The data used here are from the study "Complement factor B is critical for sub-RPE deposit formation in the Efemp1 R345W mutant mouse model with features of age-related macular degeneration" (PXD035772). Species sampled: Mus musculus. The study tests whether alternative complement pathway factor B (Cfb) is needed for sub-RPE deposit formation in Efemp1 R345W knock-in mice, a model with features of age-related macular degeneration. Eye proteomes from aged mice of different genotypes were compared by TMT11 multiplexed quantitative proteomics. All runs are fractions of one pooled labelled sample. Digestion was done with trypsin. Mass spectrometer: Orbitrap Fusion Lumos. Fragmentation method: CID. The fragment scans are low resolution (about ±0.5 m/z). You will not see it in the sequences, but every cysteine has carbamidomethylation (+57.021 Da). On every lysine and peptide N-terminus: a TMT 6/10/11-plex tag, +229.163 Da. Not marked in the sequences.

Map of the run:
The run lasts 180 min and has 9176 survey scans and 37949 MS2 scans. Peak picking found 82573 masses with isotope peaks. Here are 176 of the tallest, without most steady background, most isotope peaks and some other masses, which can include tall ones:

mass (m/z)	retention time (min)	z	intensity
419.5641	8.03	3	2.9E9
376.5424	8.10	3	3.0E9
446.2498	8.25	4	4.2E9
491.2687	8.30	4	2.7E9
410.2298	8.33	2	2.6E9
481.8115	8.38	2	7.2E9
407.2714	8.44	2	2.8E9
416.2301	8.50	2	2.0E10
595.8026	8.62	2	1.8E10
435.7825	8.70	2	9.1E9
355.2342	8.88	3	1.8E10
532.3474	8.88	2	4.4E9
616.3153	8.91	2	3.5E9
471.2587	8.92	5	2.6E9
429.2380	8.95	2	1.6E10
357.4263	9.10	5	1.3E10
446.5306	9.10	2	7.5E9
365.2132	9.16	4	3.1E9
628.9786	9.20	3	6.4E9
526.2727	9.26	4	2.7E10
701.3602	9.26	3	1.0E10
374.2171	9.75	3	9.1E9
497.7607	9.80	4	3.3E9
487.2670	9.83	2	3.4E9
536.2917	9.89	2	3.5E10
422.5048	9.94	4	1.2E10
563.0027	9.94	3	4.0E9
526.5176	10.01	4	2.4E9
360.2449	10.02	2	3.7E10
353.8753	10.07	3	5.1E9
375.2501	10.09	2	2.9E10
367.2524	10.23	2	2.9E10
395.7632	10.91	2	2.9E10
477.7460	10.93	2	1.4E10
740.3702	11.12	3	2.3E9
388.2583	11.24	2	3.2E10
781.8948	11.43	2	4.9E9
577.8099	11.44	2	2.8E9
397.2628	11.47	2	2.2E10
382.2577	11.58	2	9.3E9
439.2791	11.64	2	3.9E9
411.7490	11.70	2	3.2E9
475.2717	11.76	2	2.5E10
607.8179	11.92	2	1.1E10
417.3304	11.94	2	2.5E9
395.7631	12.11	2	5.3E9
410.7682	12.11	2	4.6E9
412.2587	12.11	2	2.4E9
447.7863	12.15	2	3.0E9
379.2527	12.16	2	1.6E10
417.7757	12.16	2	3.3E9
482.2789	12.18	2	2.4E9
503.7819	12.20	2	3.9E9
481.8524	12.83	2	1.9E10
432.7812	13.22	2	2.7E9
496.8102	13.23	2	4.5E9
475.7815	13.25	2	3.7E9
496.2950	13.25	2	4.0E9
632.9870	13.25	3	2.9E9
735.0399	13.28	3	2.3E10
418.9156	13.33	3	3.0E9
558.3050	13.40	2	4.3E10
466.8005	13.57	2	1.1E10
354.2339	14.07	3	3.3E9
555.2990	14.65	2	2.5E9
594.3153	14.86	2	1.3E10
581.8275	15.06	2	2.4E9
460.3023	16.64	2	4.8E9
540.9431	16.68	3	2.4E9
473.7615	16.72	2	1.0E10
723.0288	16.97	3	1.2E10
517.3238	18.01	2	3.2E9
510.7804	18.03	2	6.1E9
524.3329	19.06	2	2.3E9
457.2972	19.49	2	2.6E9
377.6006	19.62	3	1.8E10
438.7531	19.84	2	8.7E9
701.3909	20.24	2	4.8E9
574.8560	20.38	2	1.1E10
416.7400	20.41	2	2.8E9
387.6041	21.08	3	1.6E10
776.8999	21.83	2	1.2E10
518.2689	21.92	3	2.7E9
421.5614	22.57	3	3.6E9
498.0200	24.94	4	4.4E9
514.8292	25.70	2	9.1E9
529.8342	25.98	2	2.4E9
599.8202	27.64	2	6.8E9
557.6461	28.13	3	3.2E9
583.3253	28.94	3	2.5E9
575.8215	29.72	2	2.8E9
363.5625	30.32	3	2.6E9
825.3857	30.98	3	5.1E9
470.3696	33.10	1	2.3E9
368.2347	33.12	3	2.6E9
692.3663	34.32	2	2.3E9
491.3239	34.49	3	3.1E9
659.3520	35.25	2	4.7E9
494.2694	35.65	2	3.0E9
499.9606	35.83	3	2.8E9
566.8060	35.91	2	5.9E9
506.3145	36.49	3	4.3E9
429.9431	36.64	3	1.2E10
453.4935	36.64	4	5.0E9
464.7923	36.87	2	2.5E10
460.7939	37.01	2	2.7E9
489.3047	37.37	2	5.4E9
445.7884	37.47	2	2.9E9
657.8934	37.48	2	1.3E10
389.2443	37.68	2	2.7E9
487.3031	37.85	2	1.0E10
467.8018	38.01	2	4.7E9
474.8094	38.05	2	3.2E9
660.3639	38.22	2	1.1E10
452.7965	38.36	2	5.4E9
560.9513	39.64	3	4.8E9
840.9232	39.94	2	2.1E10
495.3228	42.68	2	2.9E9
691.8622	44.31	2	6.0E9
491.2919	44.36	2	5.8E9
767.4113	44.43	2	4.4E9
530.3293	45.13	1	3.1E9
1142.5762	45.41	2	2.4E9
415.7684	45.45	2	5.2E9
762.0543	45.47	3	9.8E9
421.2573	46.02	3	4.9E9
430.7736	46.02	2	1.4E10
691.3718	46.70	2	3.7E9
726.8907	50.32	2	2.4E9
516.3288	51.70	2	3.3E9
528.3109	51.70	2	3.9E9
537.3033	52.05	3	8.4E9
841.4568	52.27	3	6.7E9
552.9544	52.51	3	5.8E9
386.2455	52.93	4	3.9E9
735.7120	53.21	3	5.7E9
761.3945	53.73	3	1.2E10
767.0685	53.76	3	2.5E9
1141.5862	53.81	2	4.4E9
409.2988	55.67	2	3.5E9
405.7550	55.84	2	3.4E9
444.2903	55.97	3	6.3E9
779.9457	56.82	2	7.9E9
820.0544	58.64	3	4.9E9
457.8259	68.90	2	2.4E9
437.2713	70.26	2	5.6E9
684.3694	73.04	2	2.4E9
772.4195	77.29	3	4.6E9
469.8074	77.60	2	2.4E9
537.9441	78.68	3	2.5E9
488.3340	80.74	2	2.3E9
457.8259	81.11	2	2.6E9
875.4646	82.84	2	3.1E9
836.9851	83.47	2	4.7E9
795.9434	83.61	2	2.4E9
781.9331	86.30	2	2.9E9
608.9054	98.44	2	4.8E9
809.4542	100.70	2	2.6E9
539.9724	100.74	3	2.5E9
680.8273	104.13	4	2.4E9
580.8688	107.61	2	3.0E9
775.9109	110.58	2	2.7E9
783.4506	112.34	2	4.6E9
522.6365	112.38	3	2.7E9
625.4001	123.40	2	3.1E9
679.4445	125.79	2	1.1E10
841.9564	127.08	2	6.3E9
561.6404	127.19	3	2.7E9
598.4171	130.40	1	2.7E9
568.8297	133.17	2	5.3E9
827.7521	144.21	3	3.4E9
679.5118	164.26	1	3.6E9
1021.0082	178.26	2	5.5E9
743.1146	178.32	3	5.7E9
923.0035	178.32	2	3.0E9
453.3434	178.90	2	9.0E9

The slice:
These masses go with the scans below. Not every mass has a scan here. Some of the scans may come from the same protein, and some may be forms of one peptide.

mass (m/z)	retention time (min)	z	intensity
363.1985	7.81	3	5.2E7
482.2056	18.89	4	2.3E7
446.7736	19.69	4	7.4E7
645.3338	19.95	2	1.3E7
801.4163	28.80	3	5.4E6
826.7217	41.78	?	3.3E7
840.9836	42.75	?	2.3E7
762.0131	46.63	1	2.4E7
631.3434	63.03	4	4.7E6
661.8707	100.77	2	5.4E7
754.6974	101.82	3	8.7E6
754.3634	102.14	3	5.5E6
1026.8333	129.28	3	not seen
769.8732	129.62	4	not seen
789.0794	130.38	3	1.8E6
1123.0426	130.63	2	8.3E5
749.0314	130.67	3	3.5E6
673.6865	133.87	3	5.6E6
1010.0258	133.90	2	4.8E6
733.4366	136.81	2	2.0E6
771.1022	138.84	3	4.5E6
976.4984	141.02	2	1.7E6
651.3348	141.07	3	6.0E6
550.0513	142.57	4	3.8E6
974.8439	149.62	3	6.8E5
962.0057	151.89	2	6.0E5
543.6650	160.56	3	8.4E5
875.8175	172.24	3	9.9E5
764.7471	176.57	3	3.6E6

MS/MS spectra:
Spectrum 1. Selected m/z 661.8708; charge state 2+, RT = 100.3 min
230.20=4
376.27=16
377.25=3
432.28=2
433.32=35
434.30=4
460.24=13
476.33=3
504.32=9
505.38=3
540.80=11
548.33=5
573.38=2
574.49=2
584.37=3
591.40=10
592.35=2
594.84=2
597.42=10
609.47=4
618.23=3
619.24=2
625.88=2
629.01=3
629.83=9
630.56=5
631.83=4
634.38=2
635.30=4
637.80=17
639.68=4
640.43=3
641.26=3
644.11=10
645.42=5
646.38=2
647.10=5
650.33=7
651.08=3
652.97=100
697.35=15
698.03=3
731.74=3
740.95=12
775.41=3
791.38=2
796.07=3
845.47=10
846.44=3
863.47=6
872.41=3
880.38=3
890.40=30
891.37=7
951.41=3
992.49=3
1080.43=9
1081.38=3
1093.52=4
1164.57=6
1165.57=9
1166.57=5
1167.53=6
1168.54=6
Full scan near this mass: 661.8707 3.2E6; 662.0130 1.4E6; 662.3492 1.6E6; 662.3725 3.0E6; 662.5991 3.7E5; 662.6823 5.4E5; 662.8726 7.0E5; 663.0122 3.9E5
Leading candidate: M[Oxidation]TISPDGK, very high
Source protein: Cell adhesion molecule CEACAM18 (Ceacam18, Q9D871)
Assignments: y1 376.27 | y2 433.32 | y3 548.33 | y4 645.42 | y6 845.47 | b1 377.25 | b3 591.40 | b5 775.41 | b6 890.40 | b2-H2O 460.24 | b3-H2O 573.38 | b6-H2O 872.41 | precursor-H2O++ 652.97 | y2 isotope 434.30 | b3 isotope 592.35 | y4 isotope 646.38 | y6 isotope 846.44 | b6 isotope 891.37

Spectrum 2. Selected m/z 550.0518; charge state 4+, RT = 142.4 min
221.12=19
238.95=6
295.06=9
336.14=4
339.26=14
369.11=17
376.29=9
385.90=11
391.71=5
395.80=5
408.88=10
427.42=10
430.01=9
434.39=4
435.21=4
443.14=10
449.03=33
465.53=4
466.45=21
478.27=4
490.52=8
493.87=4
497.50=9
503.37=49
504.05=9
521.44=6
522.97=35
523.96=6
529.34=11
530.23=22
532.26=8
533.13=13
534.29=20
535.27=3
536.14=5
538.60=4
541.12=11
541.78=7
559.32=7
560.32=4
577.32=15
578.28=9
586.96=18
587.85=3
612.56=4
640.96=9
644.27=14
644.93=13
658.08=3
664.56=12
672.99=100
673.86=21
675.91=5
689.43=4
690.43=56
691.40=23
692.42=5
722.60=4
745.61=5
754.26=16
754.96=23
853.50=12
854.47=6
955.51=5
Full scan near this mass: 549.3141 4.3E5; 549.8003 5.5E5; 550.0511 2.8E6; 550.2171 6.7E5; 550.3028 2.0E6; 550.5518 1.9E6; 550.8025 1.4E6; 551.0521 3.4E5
Leading candidate: FLSLYGDQLDM[Oxidation]HRK, very high
Source protein: Isochorismatase domain-containing protein 1 (Isoc1, Q91V64)
Assignments: y1 376.29 | y2 532.26 | y4++ 408.88 | y5++ 466.45 | y6++ 522.97 | y7++ 586.96 | y8++ 644.27 | y8+++ 430.01 | y9++ 672.99 | y9+++ 449.03 | y10++ 754.26 | y10+++ 503.37 | y11+++ 541.12 | b4 690.43 | b5 853.50 | b3-H2O 559.32 | b3 or b8++ 577.32

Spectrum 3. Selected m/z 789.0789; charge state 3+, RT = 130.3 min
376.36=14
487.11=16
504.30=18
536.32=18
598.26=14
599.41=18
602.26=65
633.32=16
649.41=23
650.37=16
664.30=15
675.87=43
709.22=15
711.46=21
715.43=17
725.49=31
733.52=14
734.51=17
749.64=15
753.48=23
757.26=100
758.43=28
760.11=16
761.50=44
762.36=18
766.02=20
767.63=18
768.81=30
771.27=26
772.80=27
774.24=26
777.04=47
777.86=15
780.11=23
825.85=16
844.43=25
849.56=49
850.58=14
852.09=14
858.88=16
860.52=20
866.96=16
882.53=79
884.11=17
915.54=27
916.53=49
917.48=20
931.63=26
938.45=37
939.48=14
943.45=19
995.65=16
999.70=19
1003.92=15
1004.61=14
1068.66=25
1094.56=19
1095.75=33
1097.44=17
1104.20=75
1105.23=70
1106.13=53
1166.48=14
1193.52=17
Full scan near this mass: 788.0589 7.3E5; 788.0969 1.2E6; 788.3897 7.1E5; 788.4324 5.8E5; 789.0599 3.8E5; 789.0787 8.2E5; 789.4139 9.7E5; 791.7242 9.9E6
Leading candidate: unassigned

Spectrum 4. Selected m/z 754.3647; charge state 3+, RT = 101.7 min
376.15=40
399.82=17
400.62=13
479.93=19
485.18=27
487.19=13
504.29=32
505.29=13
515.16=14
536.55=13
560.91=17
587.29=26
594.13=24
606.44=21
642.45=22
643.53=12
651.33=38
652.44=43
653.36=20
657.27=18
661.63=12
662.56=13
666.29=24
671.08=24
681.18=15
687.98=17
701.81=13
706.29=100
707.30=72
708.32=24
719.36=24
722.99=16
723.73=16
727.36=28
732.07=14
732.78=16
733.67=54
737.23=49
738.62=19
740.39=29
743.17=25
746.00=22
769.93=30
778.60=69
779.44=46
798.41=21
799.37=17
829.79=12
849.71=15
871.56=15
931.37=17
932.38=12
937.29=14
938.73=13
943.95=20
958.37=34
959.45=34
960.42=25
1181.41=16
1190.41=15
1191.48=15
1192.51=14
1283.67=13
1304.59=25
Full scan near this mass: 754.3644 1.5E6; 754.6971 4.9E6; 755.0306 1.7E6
Leading candidate: GSCATPGAGSDICFM[Oxidation]QK, very high
Source protein: Plakophilin-1 (Pkp1, P97350)
Assignments: y1 376.15 | y2 504.29 | y3 651.33 | y4 798.41 | y4++ 399.82 | y5 958.37 | y5++ 479.93 | y9++ 666.29 | y10++ 701.81 | y12++ 778.60 | b5 706.29 | b8 931.37 | b11 1190.41 | b12++ 652.44 | b13++ 732.78 | b4-H2O 587.29 | y2 isotope 505.29 | b8 isotope 932.38

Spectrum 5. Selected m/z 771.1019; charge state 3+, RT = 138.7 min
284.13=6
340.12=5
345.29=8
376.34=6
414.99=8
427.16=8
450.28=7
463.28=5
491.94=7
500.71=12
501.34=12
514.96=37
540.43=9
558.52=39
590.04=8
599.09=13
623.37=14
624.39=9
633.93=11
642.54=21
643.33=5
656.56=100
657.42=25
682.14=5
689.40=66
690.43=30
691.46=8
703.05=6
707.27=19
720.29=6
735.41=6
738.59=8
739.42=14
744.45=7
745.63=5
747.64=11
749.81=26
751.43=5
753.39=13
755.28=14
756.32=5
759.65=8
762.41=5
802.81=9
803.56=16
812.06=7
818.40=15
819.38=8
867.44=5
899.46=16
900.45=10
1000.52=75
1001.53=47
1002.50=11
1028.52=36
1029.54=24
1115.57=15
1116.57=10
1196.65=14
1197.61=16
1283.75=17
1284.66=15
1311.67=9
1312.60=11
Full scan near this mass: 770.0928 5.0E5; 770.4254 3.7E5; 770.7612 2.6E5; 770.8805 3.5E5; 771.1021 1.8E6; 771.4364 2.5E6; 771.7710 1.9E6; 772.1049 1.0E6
Leading candidate: LSQVNGATPVSPIEPESK, very high
Source protein: Myb-binding protein 1A (Mybbp1a, Q7TPV4)
Assignments: y1 376.34 | y2 463.28 | y4 689.40 | y4++ 345.29 | y5 818.40 | y7 1028.52 | y7++ 514.96 | y8 1115.57 | y8++ 558.52 | y10 1311.67 | y10++ 656.56 | y11++ 707.27 | b7 899.46 | b8 1000.52 | b8++ 500.71 | b10 1196.65 | b11 1283.75 | b11++ 642.54 | b13++ 747.64 | b14++ 812.06 | y9-NH3 1197.61 | b5-H2O 753.39 | b10-H2O++ 590.04 | b13-H2O++ 738.59 | b9-H2O++ or b3-H2O 540.43 | b10++ or y9-H2O++ 599.09 | y4 isotope 690.43 | y5 isotope 819.38 | b7 isotope 900.45 | b8 isotope 1001.53 | y7 isotope 1029.54 | y8 isotope 1116.57 | b11 isotope 1284.66

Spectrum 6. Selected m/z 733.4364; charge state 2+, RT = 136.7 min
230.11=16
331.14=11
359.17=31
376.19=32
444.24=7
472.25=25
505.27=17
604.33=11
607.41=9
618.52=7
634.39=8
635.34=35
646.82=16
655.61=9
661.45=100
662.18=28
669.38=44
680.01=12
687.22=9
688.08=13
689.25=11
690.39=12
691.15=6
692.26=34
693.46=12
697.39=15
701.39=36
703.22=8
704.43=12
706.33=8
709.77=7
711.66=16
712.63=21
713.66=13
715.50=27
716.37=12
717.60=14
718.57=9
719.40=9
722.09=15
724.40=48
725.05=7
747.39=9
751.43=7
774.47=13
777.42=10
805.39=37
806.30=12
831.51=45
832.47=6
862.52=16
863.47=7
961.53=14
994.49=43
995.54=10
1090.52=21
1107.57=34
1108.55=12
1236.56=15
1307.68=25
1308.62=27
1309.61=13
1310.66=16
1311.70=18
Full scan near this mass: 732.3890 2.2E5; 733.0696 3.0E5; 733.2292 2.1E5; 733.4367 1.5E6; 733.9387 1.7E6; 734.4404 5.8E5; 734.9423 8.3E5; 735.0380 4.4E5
Leading candidate: ELYGIGVEK, very high
Source protein: Replication factor C subunit 3 (Rfc3, Q8R323)
Assignments: y1 376.19 | y2 505.27 | y3 604.33 | y4 661.45 | y5 774.47 | y6 831.51 | y7 994.49 | y8 1107.57 | b1 359.17 | b2 472.25 | b3 635.34 | b4 692.26 | b5 805.39 | b6 862.52 | b7 961.53 | b8 1090.52 | a1 331.14 | a2 444.24 | a3 607.41 | a5 777.42 | precursor-H2O++ 724.40 | b5 isotope 806.30 | y6 isotope 832.47 | b6 isotope 863.47 | y7 isotope 995.54 | y8 isotope 1108.55

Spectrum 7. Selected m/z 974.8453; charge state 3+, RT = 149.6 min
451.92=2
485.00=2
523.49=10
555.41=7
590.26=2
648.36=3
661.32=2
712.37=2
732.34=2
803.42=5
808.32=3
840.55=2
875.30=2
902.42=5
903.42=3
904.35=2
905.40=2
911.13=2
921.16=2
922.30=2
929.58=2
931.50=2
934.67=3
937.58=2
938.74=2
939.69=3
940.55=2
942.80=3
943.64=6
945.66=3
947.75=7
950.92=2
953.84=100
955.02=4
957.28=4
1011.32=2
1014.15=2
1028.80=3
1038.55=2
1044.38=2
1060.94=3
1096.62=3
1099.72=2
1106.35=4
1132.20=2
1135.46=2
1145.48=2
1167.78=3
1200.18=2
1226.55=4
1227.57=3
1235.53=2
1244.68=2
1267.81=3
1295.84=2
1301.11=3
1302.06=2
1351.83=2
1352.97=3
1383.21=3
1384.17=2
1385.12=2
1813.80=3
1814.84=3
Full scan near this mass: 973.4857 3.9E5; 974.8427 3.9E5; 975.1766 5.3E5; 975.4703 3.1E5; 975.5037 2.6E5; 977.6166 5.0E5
Leading candidate: CAEAAAVAATVPGSGVGDAGLRPPM[Oxidation]VPR, high
Source protein: Lysophosphatidylcholine acyltransferase 2 (Lpcat2, Q8BYI6)
Assignments: y6 712.37 | y9 1038.55 | y10++ 555.41 | y21++ 1011.32 | b3 590.26 | b4 661.32 | b5 732.34 | b6 803.42 | b7 902.42 | b9 1044.38 | b18 1813.80 | b22++ 1106.35 | b11-H2O 1226.55 | b7 isotope 903.42 | b11-H2O isotope 1227.57 | b18 isotope 1814.84

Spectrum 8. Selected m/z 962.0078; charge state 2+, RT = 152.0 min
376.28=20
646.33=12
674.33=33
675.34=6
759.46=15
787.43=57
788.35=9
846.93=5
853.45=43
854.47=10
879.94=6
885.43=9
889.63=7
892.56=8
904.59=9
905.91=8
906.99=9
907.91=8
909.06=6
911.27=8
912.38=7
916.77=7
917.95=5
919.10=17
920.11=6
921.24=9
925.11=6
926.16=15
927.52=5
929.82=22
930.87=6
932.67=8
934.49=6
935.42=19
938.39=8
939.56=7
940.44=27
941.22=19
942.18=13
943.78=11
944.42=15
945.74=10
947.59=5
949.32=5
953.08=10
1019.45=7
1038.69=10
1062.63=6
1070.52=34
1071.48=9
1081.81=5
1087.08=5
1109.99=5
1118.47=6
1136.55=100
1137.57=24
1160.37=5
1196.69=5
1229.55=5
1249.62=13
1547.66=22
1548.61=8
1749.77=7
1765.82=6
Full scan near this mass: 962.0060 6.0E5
Leading candidate: GSNWIPADSFQDK, high
Source protein: Beta-mannosidase (Manba, Q8K2I4)
Assignments: y1 376.28 | y5 853.45 | y8 1136.55 | y9 1249.62 | b4 674.33 | b5 787.43 | b8 1070.52 | b12 1547.66 | y8-H2O 1118.47 | b7-NH3 938.39 | a4 646.33 | a5 759.46 | a7 927.52 | precursor-H2O++ 953.08 | b4 isotope 675.34 | b5 isotope 788.35 | y5 isotope 854.47 | b8 isotope 1071.48 | y8 isotope 1137.57 | b12 isotope 1548.61

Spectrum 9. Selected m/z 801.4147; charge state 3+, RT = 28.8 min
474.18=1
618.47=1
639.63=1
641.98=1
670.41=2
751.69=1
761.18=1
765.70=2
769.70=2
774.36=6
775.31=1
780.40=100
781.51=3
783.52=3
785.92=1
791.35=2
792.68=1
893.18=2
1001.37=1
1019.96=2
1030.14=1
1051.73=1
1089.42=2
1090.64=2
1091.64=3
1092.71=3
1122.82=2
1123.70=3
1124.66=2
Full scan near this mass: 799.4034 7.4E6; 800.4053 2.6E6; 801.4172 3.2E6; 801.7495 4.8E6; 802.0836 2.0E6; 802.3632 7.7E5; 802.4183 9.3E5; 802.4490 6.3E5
Leading candidate: no reliable match

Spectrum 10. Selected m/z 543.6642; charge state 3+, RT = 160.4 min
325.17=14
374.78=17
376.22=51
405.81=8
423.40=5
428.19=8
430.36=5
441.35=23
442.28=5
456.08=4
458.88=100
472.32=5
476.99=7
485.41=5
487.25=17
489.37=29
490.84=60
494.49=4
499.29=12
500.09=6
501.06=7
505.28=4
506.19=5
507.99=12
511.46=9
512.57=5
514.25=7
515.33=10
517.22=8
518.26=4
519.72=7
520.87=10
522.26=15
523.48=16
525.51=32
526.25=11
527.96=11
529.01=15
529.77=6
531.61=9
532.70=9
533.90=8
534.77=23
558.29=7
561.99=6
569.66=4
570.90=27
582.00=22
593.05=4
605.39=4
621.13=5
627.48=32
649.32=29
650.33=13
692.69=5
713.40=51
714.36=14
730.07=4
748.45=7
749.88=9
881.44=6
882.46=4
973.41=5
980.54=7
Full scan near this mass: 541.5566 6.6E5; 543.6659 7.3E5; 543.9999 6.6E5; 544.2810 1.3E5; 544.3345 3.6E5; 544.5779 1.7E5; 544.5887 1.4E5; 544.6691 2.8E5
Leading candidate: LSSPVPAVCLK, very high
Source protein: Ribonuclease H2 subunit A (Rnaseh2a, Q9CWY8)
Assignments: y1 376.22 | y2 489.37 | y3 649.32 | y3++ 325.17 | y4 748.45 | y4++ 374.78 | y6++ 458.88 | b2 430.36 | b3 517.22 | b5 713.40 | b6++ 405.81 | b7 881.44 | b7++ 441.35 | b8 980.54 | b8++ 490.84 | b9++ 570.90 | b10++ 627.48 | y2-NH3 472.32 | b3-H2O 499.29 | y3 isotope 650.33 | b5 isotope 714.36

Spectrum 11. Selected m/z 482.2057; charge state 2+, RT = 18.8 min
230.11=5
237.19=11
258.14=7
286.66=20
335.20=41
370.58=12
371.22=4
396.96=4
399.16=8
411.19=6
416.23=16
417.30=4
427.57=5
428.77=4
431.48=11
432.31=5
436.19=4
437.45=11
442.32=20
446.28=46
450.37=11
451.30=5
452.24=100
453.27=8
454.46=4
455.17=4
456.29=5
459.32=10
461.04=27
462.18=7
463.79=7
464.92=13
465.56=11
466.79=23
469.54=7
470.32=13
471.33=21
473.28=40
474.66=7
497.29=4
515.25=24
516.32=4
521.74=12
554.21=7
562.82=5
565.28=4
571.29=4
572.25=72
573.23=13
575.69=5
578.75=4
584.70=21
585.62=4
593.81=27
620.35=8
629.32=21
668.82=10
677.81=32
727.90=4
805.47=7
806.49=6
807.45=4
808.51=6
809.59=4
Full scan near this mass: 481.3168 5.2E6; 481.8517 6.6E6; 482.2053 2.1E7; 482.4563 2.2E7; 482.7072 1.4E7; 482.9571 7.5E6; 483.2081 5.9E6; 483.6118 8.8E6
Leading candidate: unknown

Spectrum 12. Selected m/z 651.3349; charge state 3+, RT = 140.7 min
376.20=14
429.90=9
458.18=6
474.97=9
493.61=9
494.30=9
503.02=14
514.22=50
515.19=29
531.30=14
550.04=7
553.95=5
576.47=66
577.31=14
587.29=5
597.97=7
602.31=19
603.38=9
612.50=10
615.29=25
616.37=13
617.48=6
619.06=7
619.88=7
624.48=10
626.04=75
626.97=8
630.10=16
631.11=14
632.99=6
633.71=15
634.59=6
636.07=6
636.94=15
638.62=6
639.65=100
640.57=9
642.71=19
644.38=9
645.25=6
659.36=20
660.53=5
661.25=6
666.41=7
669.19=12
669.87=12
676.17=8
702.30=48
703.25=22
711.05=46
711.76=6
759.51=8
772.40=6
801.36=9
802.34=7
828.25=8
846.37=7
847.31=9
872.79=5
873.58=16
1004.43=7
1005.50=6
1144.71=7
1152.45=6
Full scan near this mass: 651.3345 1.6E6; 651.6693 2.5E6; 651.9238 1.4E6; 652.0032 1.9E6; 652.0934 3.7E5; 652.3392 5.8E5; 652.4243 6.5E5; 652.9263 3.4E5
Leading candidate: FGPAPFSAM[Oxidation]VSTPQNR, high
Source protein: Chitinase-like protein 3 (Chil3, O35744)
Assignments: y4 514.22 | y5 615.29 | y6 702.30 | y7 801.36 | y8++ 474.97 | y10++ 553.95 | b3 531.30 | b4 602.31 | b6 846.37 | b8 1004.43 | b8++ 503.02 | b9++ 576.47 | b10++ 626.04 | b11++ 669.19 | b12-H2O++ or y13++ 711.05 | b4 isotope 603.38 | y5 isotope 616.37 | y6 isotope 703.25

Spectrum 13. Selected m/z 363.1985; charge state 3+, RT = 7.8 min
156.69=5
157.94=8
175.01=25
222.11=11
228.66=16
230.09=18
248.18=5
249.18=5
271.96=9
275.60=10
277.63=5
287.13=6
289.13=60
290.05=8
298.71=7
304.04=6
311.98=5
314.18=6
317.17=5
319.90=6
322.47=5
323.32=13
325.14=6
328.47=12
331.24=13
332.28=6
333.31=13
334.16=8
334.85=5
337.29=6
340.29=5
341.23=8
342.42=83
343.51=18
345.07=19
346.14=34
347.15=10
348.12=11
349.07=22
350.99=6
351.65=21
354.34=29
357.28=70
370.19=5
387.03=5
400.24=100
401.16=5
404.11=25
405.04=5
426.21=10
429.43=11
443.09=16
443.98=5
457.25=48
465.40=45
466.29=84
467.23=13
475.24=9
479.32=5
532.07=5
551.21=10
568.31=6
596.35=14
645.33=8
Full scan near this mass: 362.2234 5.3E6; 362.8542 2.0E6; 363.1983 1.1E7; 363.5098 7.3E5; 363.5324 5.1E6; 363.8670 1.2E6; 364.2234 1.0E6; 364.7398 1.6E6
Leading candidate: GRP[Oxidation]GADGGR, high
Source protein: Collagen alpha-1(XI) chain (Col11a1, Q61245)
Assignments: y1 175.01 | y3 289.13 | y4 404.11 | y5 475.24 | y6 532.07 | y7 645.33 | y7++ 323.32 | b1 287.13 | b2 443.09 | b2++ 222.11 | b5++ 342.42 | b6++ 400.24 | b8++ 457.25 | b2-NH3 426.21 | precursor-H2O+++ 357.28 | y4 isotope 405.04 | b2 isotope 443.98

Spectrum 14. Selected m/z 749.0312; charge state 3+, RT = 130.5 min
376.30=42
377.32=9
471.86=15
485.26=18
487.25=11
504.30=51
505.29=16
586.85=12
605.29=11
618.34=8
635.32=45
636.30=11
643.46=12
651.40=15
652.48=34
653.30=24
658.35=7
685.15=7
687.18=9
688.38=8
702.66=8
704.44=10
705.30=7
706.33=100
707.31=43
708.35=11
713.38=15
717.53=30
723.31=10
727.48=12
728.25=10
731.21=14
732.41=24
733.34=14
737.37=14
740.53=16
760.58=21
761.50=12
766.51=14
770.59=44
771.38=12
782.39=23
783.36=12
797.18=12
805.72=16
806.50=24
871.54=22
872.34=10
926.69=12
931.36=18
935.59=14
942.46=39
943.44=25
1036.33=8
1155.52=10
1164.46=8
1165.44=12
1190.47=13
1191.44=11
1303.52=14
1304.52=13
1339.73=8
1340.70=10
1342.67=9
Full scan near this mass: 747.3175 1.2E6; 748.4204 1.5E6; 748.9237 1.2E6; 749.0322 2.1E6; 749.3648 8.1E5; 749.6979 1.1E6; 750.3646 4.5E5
Relative to scan 4, the neutral mass is about 16.00 Da lighter. Recurring here: that scan's b5, b8, b11, b12++, b13++, y1 and y2. Moved by the same mass, divided by the ion's charge: scan 4's y3 to 635.32, y4 to 782.39, y5 to 942.46, y5++ to 471.86, y12++ to 770.59.
Leading candidate: GSCATPGAGSDICFMQK, very high
Source protein: Plakophilin-1 (Pkp1, P97350)
Assignments: y1 376.30 | y2 504.30 | y3 635.32 | y4 782.39 | y5 942.46 | y5++ 471.86 | y12++ 770.59 | b4 605.29 | b5 706.33 | b8 931.36 | b11 1190.47 | b12 1303.52 | b12++ 652.48 | b13++ 732.41 | b15++ 871.54 | b16++ 935.59 | y2-NH3 487.25 | y3-NH3 618.34 | b11-H2O++ 586.85 | b12-H2O++ 643.46 | b13-H2O++ 723.31 | y1 isotope 377.32 | y2 isotope 505.29 | y3 isotope 636.30 | b5 isotope 707.31 | y4 isotope 783.36 | y5 isotope 943.44 | b11 isotope 1191.44 | b12 isotope 1304.52

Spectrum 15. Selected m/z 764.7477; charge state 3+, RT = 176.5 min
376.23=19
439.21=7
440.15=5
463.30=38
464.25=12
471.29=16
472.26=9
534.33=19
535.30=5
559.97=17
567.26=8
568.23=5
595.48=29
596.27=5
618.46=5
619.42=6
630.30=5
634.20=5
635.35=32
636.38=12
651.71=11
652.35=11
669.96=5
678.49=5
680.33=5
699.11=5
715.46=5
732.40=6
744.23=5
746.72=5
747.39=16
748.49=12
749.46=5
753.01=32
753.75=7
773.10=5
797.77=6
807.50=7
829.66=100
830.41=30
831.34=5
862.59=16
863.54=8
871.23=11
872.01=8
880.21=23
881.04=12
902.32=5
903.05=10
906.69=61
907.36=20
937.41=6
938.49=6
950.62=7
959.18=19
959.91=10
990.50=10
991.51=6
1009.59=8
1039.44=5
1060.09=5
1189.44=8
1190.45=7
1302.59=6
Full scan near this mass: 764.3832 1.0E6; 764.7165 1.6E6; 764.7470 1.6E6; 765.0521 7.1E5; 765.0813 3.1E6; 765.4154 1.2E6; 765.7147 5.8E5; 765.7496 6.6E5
Leading candidate: DATLEACAGALQNLTASK, very high
Source protein: Plakophilin-1 (Pkp1, P97350)
Assignments: y1 376.23 | y2 463.30 | y3 534.33 | y4 635.35 | y5 748.49 | y6 862.59 | b4 630.30 | b6 830.41 | b9++ 559.97 | b10 1189.44 | b10++ 595.48 | b11 1302.59 | b13++ 773.10 | b14++ 829.66 | b15++ 880.21 | b17++ 959.18 | b16-H2O++ 906.69 | b11++ or y11++ 651.71 | b7 or y7 990.50 | y2 isotope 464.25 | y3 isotope 535.30 | y4 isotope 636.38 | y5 isotope 749.46 | b6 isotope 831.34 | y6 isotope 863.54 | b10 isotope 1190.45

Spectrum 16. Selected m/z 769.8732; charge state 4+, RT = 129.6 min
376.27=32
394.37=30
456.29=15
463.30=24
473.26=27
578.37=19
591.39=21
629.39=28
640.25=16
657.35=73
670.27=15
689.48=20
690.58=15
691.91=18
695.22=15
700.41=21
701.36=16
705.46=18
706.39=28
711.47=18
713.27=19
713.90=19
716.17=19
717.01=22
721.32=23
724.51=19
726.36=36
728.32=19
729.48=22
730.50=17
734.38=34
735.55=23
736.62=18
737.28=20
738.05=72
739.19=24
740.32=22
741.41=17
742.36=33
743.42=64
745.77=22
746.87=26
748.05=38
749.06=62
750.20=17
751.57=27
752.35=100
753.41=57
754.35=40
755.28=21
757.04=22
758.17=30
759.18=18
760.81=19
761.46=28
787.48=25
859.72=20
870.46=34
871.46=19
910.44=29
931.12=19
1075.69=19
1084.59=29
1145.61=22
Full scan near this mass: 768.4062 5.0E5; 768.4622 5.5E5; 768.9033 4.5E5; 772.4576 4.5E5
Leading candidate: ALSQAAVEEEEEEEEEEEPVQSK, high
Source protein: RRP12-like protein (Rrp12, Q6P5B0)
Assignments: y1 376.27 | y2 463.30 | y3 591.39 | y5 787.48 | y5++ 394.37 | y10++ 717.01 | y13++ 910.44 | b4 629.39 | b5 700.41 | b7 870.46 | b12++ 758.17 | b18++ 1145.61 | b7 isotope 871.46

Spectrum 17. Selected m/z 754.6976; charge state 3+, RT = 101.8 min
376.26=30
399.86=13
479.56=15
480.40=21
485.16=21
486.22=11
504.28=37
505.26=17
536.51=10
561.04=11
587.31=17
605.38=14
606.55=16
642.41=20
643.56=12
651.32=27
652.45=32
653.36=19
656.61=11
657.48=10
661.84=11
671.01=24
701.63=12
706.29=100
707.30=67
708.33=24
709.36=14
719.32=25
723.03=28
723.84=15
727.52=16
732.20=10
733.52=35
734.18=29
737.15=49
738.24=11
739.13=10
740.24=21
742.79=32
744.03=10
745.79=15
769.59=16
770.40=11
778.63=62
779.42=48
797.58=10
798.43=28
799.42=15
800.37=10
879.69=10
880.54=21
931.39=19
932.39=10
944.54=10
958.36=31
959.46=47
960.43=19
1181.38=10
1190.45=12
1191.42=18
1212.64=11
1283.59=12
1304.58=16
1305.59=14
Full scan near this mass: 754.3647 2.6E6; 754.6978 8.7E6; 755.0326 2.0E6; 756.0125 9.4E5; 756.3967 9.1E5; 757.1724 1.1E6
Leading candidate: GSCATPGAGSDICFM[Oxidation]QK via the M+1 peak, very high
Source protein: Plakophilin-1 (Pkp1, P97350)
Assignments: y1 376.26 | y2 504.28 | y3 651.32 | y4 798.43 | y4++ 399.86 | y5 958.36 | y10++ 701.63 | y12++ 778.63 | y15++ 944.54 | b4 605.38 | b5 706.29 | b8 931.39 | b11 1190.45 | b12++ 652.45 | b13++ 732.20 | y2 isotope 505.26 | y4 isotope 799.42 | b8 isotope 932.39

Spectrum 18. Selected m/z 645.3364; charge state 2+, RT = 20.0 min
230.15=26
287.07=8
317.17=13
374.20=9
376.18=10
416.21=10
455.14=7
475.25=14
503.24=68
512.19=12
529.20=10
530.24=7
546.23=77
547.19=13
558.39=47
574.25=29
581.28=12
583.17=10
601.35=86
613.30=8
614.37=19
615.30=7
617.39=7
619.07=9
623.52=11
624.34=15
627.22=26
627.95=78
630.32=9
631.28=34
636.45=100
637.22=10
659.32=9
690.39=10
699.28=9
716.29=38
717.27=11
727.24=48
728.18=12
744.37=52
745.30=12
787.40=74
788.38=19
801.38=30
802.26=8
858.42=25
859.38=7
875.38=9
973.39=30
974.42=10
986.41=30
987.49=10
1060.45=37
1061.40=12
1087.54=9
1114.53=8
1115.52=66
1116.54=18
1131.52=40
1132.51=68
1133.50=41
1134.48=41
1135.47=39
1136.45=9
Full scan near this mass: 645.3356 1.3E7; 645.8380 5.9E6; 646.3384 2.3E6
Leading candidate: SGEAGLGGQER, very high
Source protein: Zinc finger protein 219 (Znf219, Q6IQX8)
Assignments: y5 546.23 | y6 659.32 | y7 716.29 | y8 787.40 | y10 973.39 | b1 317.17 | b2 374.20 | b3 503.24 | b4 574.25 | b5 631.28 | b6 744.37 | b7 801.38 | b8 858.42 | b9 986.41 | b10 1115.52 | y2-NH3 287.07 | y5-NH3 529.20 | y7-NH3 699.28 | b5-H2O 613.30 | a3 475.25 | a10 1087.54 | precursor-H2O++ 636.45 | y5 isotope 547.19 | y7 isotope 717.27 | b6 isotope 745.30 | y8 isotope 788.38 | b7 isotope 802.26 | b8 isotope 859.38 | y10 isotope 974.42 | b9 isotope 987.49 | b10 isotope 1116.54

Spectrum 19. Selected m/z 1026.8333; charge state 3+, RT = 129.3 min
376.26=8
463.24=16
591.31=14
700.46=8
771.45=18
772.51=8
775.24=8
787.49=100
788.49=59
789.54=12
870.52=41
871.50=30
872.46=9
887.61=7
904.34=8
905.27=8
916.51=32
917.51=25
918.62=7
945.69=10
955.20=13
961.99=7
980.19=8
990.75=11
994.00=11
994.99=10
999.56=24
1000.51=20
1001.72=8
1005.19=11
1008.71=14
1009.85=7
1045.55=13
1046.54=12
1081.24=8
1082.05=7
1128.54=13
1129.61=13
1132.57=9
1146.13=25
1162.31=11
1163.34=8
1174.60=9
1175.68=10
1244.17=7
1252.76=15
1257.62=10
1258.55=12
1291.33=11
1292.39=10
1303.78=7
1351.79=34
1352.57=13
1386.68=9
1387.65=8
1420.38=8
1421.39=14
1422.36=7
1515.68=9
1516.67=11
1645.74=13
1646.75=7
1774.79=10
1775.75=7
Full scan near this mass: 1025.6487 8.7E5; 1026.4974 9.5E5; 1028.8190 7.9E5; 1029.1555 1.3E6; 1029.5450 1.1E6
Leading candidate: ALSQAAVEEEEEEEEEEEPVQSK via the M+2 peak, high; ALSQ[Deamidated]AAVEEEEEEEEEEEPVQSK via the M+1 peak, very low
Source protein: RRP12-like protein (Rrp12, Q6P5B0)
Assignments (best match): y1 376.26 | y2 463.24 | y3 591.31 | y5 787.49 | y6 916.51 | y7 1045.55 | y8 1174.60 | y9 1303.78 | b5 700.46 | b6 771.45 | b7 870.52 | b8 999.56 | b9 1128.54 | b10 1257.62 | b11 1386.68 | b12 1515.68 | b14++ 887.61 | b17++ 1081.24 | b6 isotope 772.51 | y5 isotope 788.49 | b11 isotope 1387.65

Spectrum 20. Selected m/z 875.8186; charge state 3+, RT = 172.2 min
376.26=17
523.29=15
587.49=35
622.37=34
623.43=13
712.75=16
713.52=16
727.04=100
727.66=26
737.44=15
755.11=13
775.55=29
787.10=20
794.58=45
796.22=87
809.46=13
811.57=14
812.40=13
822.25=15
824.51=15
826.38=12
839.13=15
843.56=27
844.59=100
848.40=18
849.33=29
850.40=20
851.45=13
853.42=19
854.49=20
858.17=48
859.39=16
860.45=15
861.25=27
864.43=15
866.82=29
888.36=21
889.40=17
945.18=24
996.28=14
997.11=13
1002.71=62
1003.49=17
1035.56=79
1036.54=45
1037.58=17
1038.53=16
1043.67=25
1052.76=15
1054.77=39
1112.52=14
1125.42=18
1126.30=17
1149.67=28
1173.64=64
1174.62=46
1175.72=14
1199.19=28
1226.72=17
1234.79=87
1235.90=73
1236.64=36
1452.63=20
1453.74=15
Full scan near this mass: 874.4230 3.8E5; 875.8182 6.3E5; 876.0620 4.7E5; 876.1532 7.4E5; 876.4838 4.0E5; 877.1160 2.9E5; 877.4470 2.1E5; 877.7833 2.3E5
Leading candidate: FQESTSEGKPPLEDVFK, very high
Source protein: RNA binding motif protein 6 (Rbm6, S4R1W5)
Assignments: y1 376.26 | y2 523.29 | y3 622.37 | y4 737.44 | y8 1173.64 | y8++ 587.49 | y10++ 794.58 | b5 822.25 | b9 1452.63 | b9++ 727.04 | b10++ 775.55 | b13++ 945.18 | b14++ 1002.71 | y5-H2O 848.40 | y16++ or b16++ 1125.42 | y3 isotope 623.43 | y8 isotope 1174.62 | b9 isotope 1453.74

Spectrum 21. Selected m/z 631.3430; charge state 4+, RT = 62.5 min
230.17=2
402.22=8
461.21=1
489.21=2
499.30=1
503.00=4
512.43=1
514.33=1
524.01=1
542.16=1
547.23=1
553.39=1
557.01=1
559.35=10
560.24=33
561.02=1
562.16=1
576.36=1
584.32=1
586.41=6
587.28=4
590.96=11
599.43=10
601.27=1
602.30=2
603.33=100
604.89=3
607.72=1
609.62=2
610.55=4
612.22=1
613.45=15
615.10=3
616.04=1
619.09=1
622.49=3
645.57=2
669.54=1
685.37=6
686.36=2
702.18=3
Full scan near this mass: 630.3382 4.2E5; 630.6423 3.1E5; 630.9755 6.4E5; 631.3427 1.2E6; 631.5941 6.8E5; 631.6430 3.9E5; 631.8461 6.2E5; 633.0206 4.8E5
Leading candidate: not identified

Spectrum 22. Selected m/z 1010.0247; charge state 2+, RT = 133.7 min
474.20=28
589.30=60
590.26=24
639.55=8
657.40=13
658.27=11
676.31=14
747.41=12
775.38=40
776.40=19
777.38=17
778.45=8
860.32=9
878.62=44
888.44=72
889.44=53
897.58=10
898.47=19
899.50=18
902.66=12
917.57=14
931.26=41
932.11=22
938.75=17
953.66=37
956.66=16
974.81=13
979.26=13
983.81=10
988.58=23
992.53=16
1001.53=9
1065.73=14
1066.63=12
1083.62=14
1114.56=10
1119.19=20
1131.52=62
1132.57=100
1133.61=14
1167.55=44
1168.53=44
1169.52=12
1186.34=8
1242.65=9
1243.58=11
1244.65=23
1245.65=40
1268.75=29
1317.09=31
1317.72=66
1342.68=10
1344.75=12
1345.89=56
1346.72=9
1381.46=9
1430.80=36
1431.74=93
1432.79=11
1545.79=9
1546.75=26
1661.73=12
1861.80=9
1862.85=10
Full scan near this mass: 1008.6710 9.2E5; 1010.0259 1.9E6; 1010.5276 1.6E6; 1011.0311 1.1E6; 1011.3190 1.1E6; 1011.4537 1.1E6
Leading candidate: EDDSVLPQEVSITTTR, high
Source protein: E3 ubiquitin-protein ligase ZFP91 (Zfp91, Q62511)
Assignments: y10 1131.52 | y11 1244.65 | y13 1430.80 | y14 1545.79 | b2 474.20 | b3 589.30 | b4 676.31 | b5 775.38 | b6 888.44 | b9 1242.65 | y10-NH3 1114.56 | a5 747.41 | b3 isotope 590.26 | b5 isotope 776.40

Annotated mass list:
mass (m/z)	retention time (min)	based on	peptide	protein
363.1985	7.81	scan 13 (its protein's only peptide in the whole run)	GRP[Oxidation]GADGGR	Col11a1 (rests on one peptide)
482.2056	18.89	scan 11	no label	-
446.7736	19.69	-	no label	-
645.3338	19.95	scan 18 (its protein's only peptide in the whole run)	SGEAGLGGQER	Znf219 (rests on one peptide)
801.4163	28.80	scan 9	no label	-
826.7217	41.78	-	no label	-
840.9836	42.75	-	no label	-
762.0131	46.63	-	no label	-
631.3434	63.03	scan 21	no label	-
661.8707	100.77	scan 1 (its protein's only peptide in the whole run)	M[Oxidation]TISPDGK	Ceacam18 (rests on one peptide)
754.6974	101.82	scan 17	GSCATPGAGSDICFM[Oxidation]QK via the M+1 peak	Pkp1
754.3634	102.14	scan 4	GSCATPGAGSDICFM[Oxidation]QK	Pkp1
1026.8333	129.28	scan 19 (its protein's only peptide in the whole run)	ALSQAAVEEEEEEEEEEEPVQSK via the M+2 peak	Rrp12 (rests on one peptide)
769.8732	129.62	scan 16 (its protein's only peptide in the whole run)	ALSQAAVEEEEEEEEEEEPVQSK	Rrp12 (rests on one peptide)
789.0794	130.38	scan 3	no label	-
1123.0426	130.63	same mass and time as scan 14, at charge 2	GSCATPGAGSDICFMQK	Pkp1
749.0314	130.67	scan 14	GSCATPGAGSDICFMQK	Pkp1
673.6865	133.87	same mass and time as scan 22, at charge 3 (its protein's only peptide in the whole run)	EDDSVLPQEVSITTTR	Zfp91 (rests on one peptide)
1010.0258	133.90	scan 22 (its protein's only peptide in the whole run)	EDDSVLPQEVSITTTR	Zfp91 (rests on one peptide)
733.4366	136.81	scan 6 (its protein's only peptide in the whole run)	ELYGIGVEK	Rfc3 (rests on one peptide)
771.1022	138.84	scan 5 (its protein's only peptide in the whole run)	LSQVNGATPVSPIEPESK	Mybbp1a (rests on one peptide)
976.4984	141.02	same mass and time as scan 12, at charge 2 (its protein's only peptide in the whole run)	FGPAPFSAM[Oxidation]VSTPQNR	Chil3 (rests on one peptide)
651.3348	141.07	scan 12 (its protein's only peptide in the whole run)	FGPAPFSAM[Oxidation]VSTPQNR	Chil3 (rests on one peptide)
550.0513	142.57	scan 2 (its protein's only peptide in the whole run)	FLSLYGDQLDM[Oxidation]HRK	Isoc1 (rests on one peptide)
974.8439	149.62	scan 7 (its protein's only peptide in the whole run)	CAEAAAVAATVPGSGVGDAGLRPPM[Oxidation]VPR	Lpcat2 (rests on one peptide)
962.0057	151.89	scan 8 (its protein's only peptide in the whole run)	GSNWIPADSFQDK	Manba (rests on one peptide)
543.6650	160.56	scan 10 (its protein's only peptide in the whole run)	LSSPVPAVCLK	Rnaseh2a (rests on one peptide)
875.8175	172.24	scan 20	FQESTSEGKPPLEDVFK	Rbm6
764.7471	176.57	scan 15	DATLEACAGALQNLTASK	Pkp1

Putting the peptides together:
- Scans 4, 14, 15 and 17: 2 peptides of Plakophilin-1 (Pkp1, P97350). These scans cover residues 134-150 and 542-559 of its 728 residues.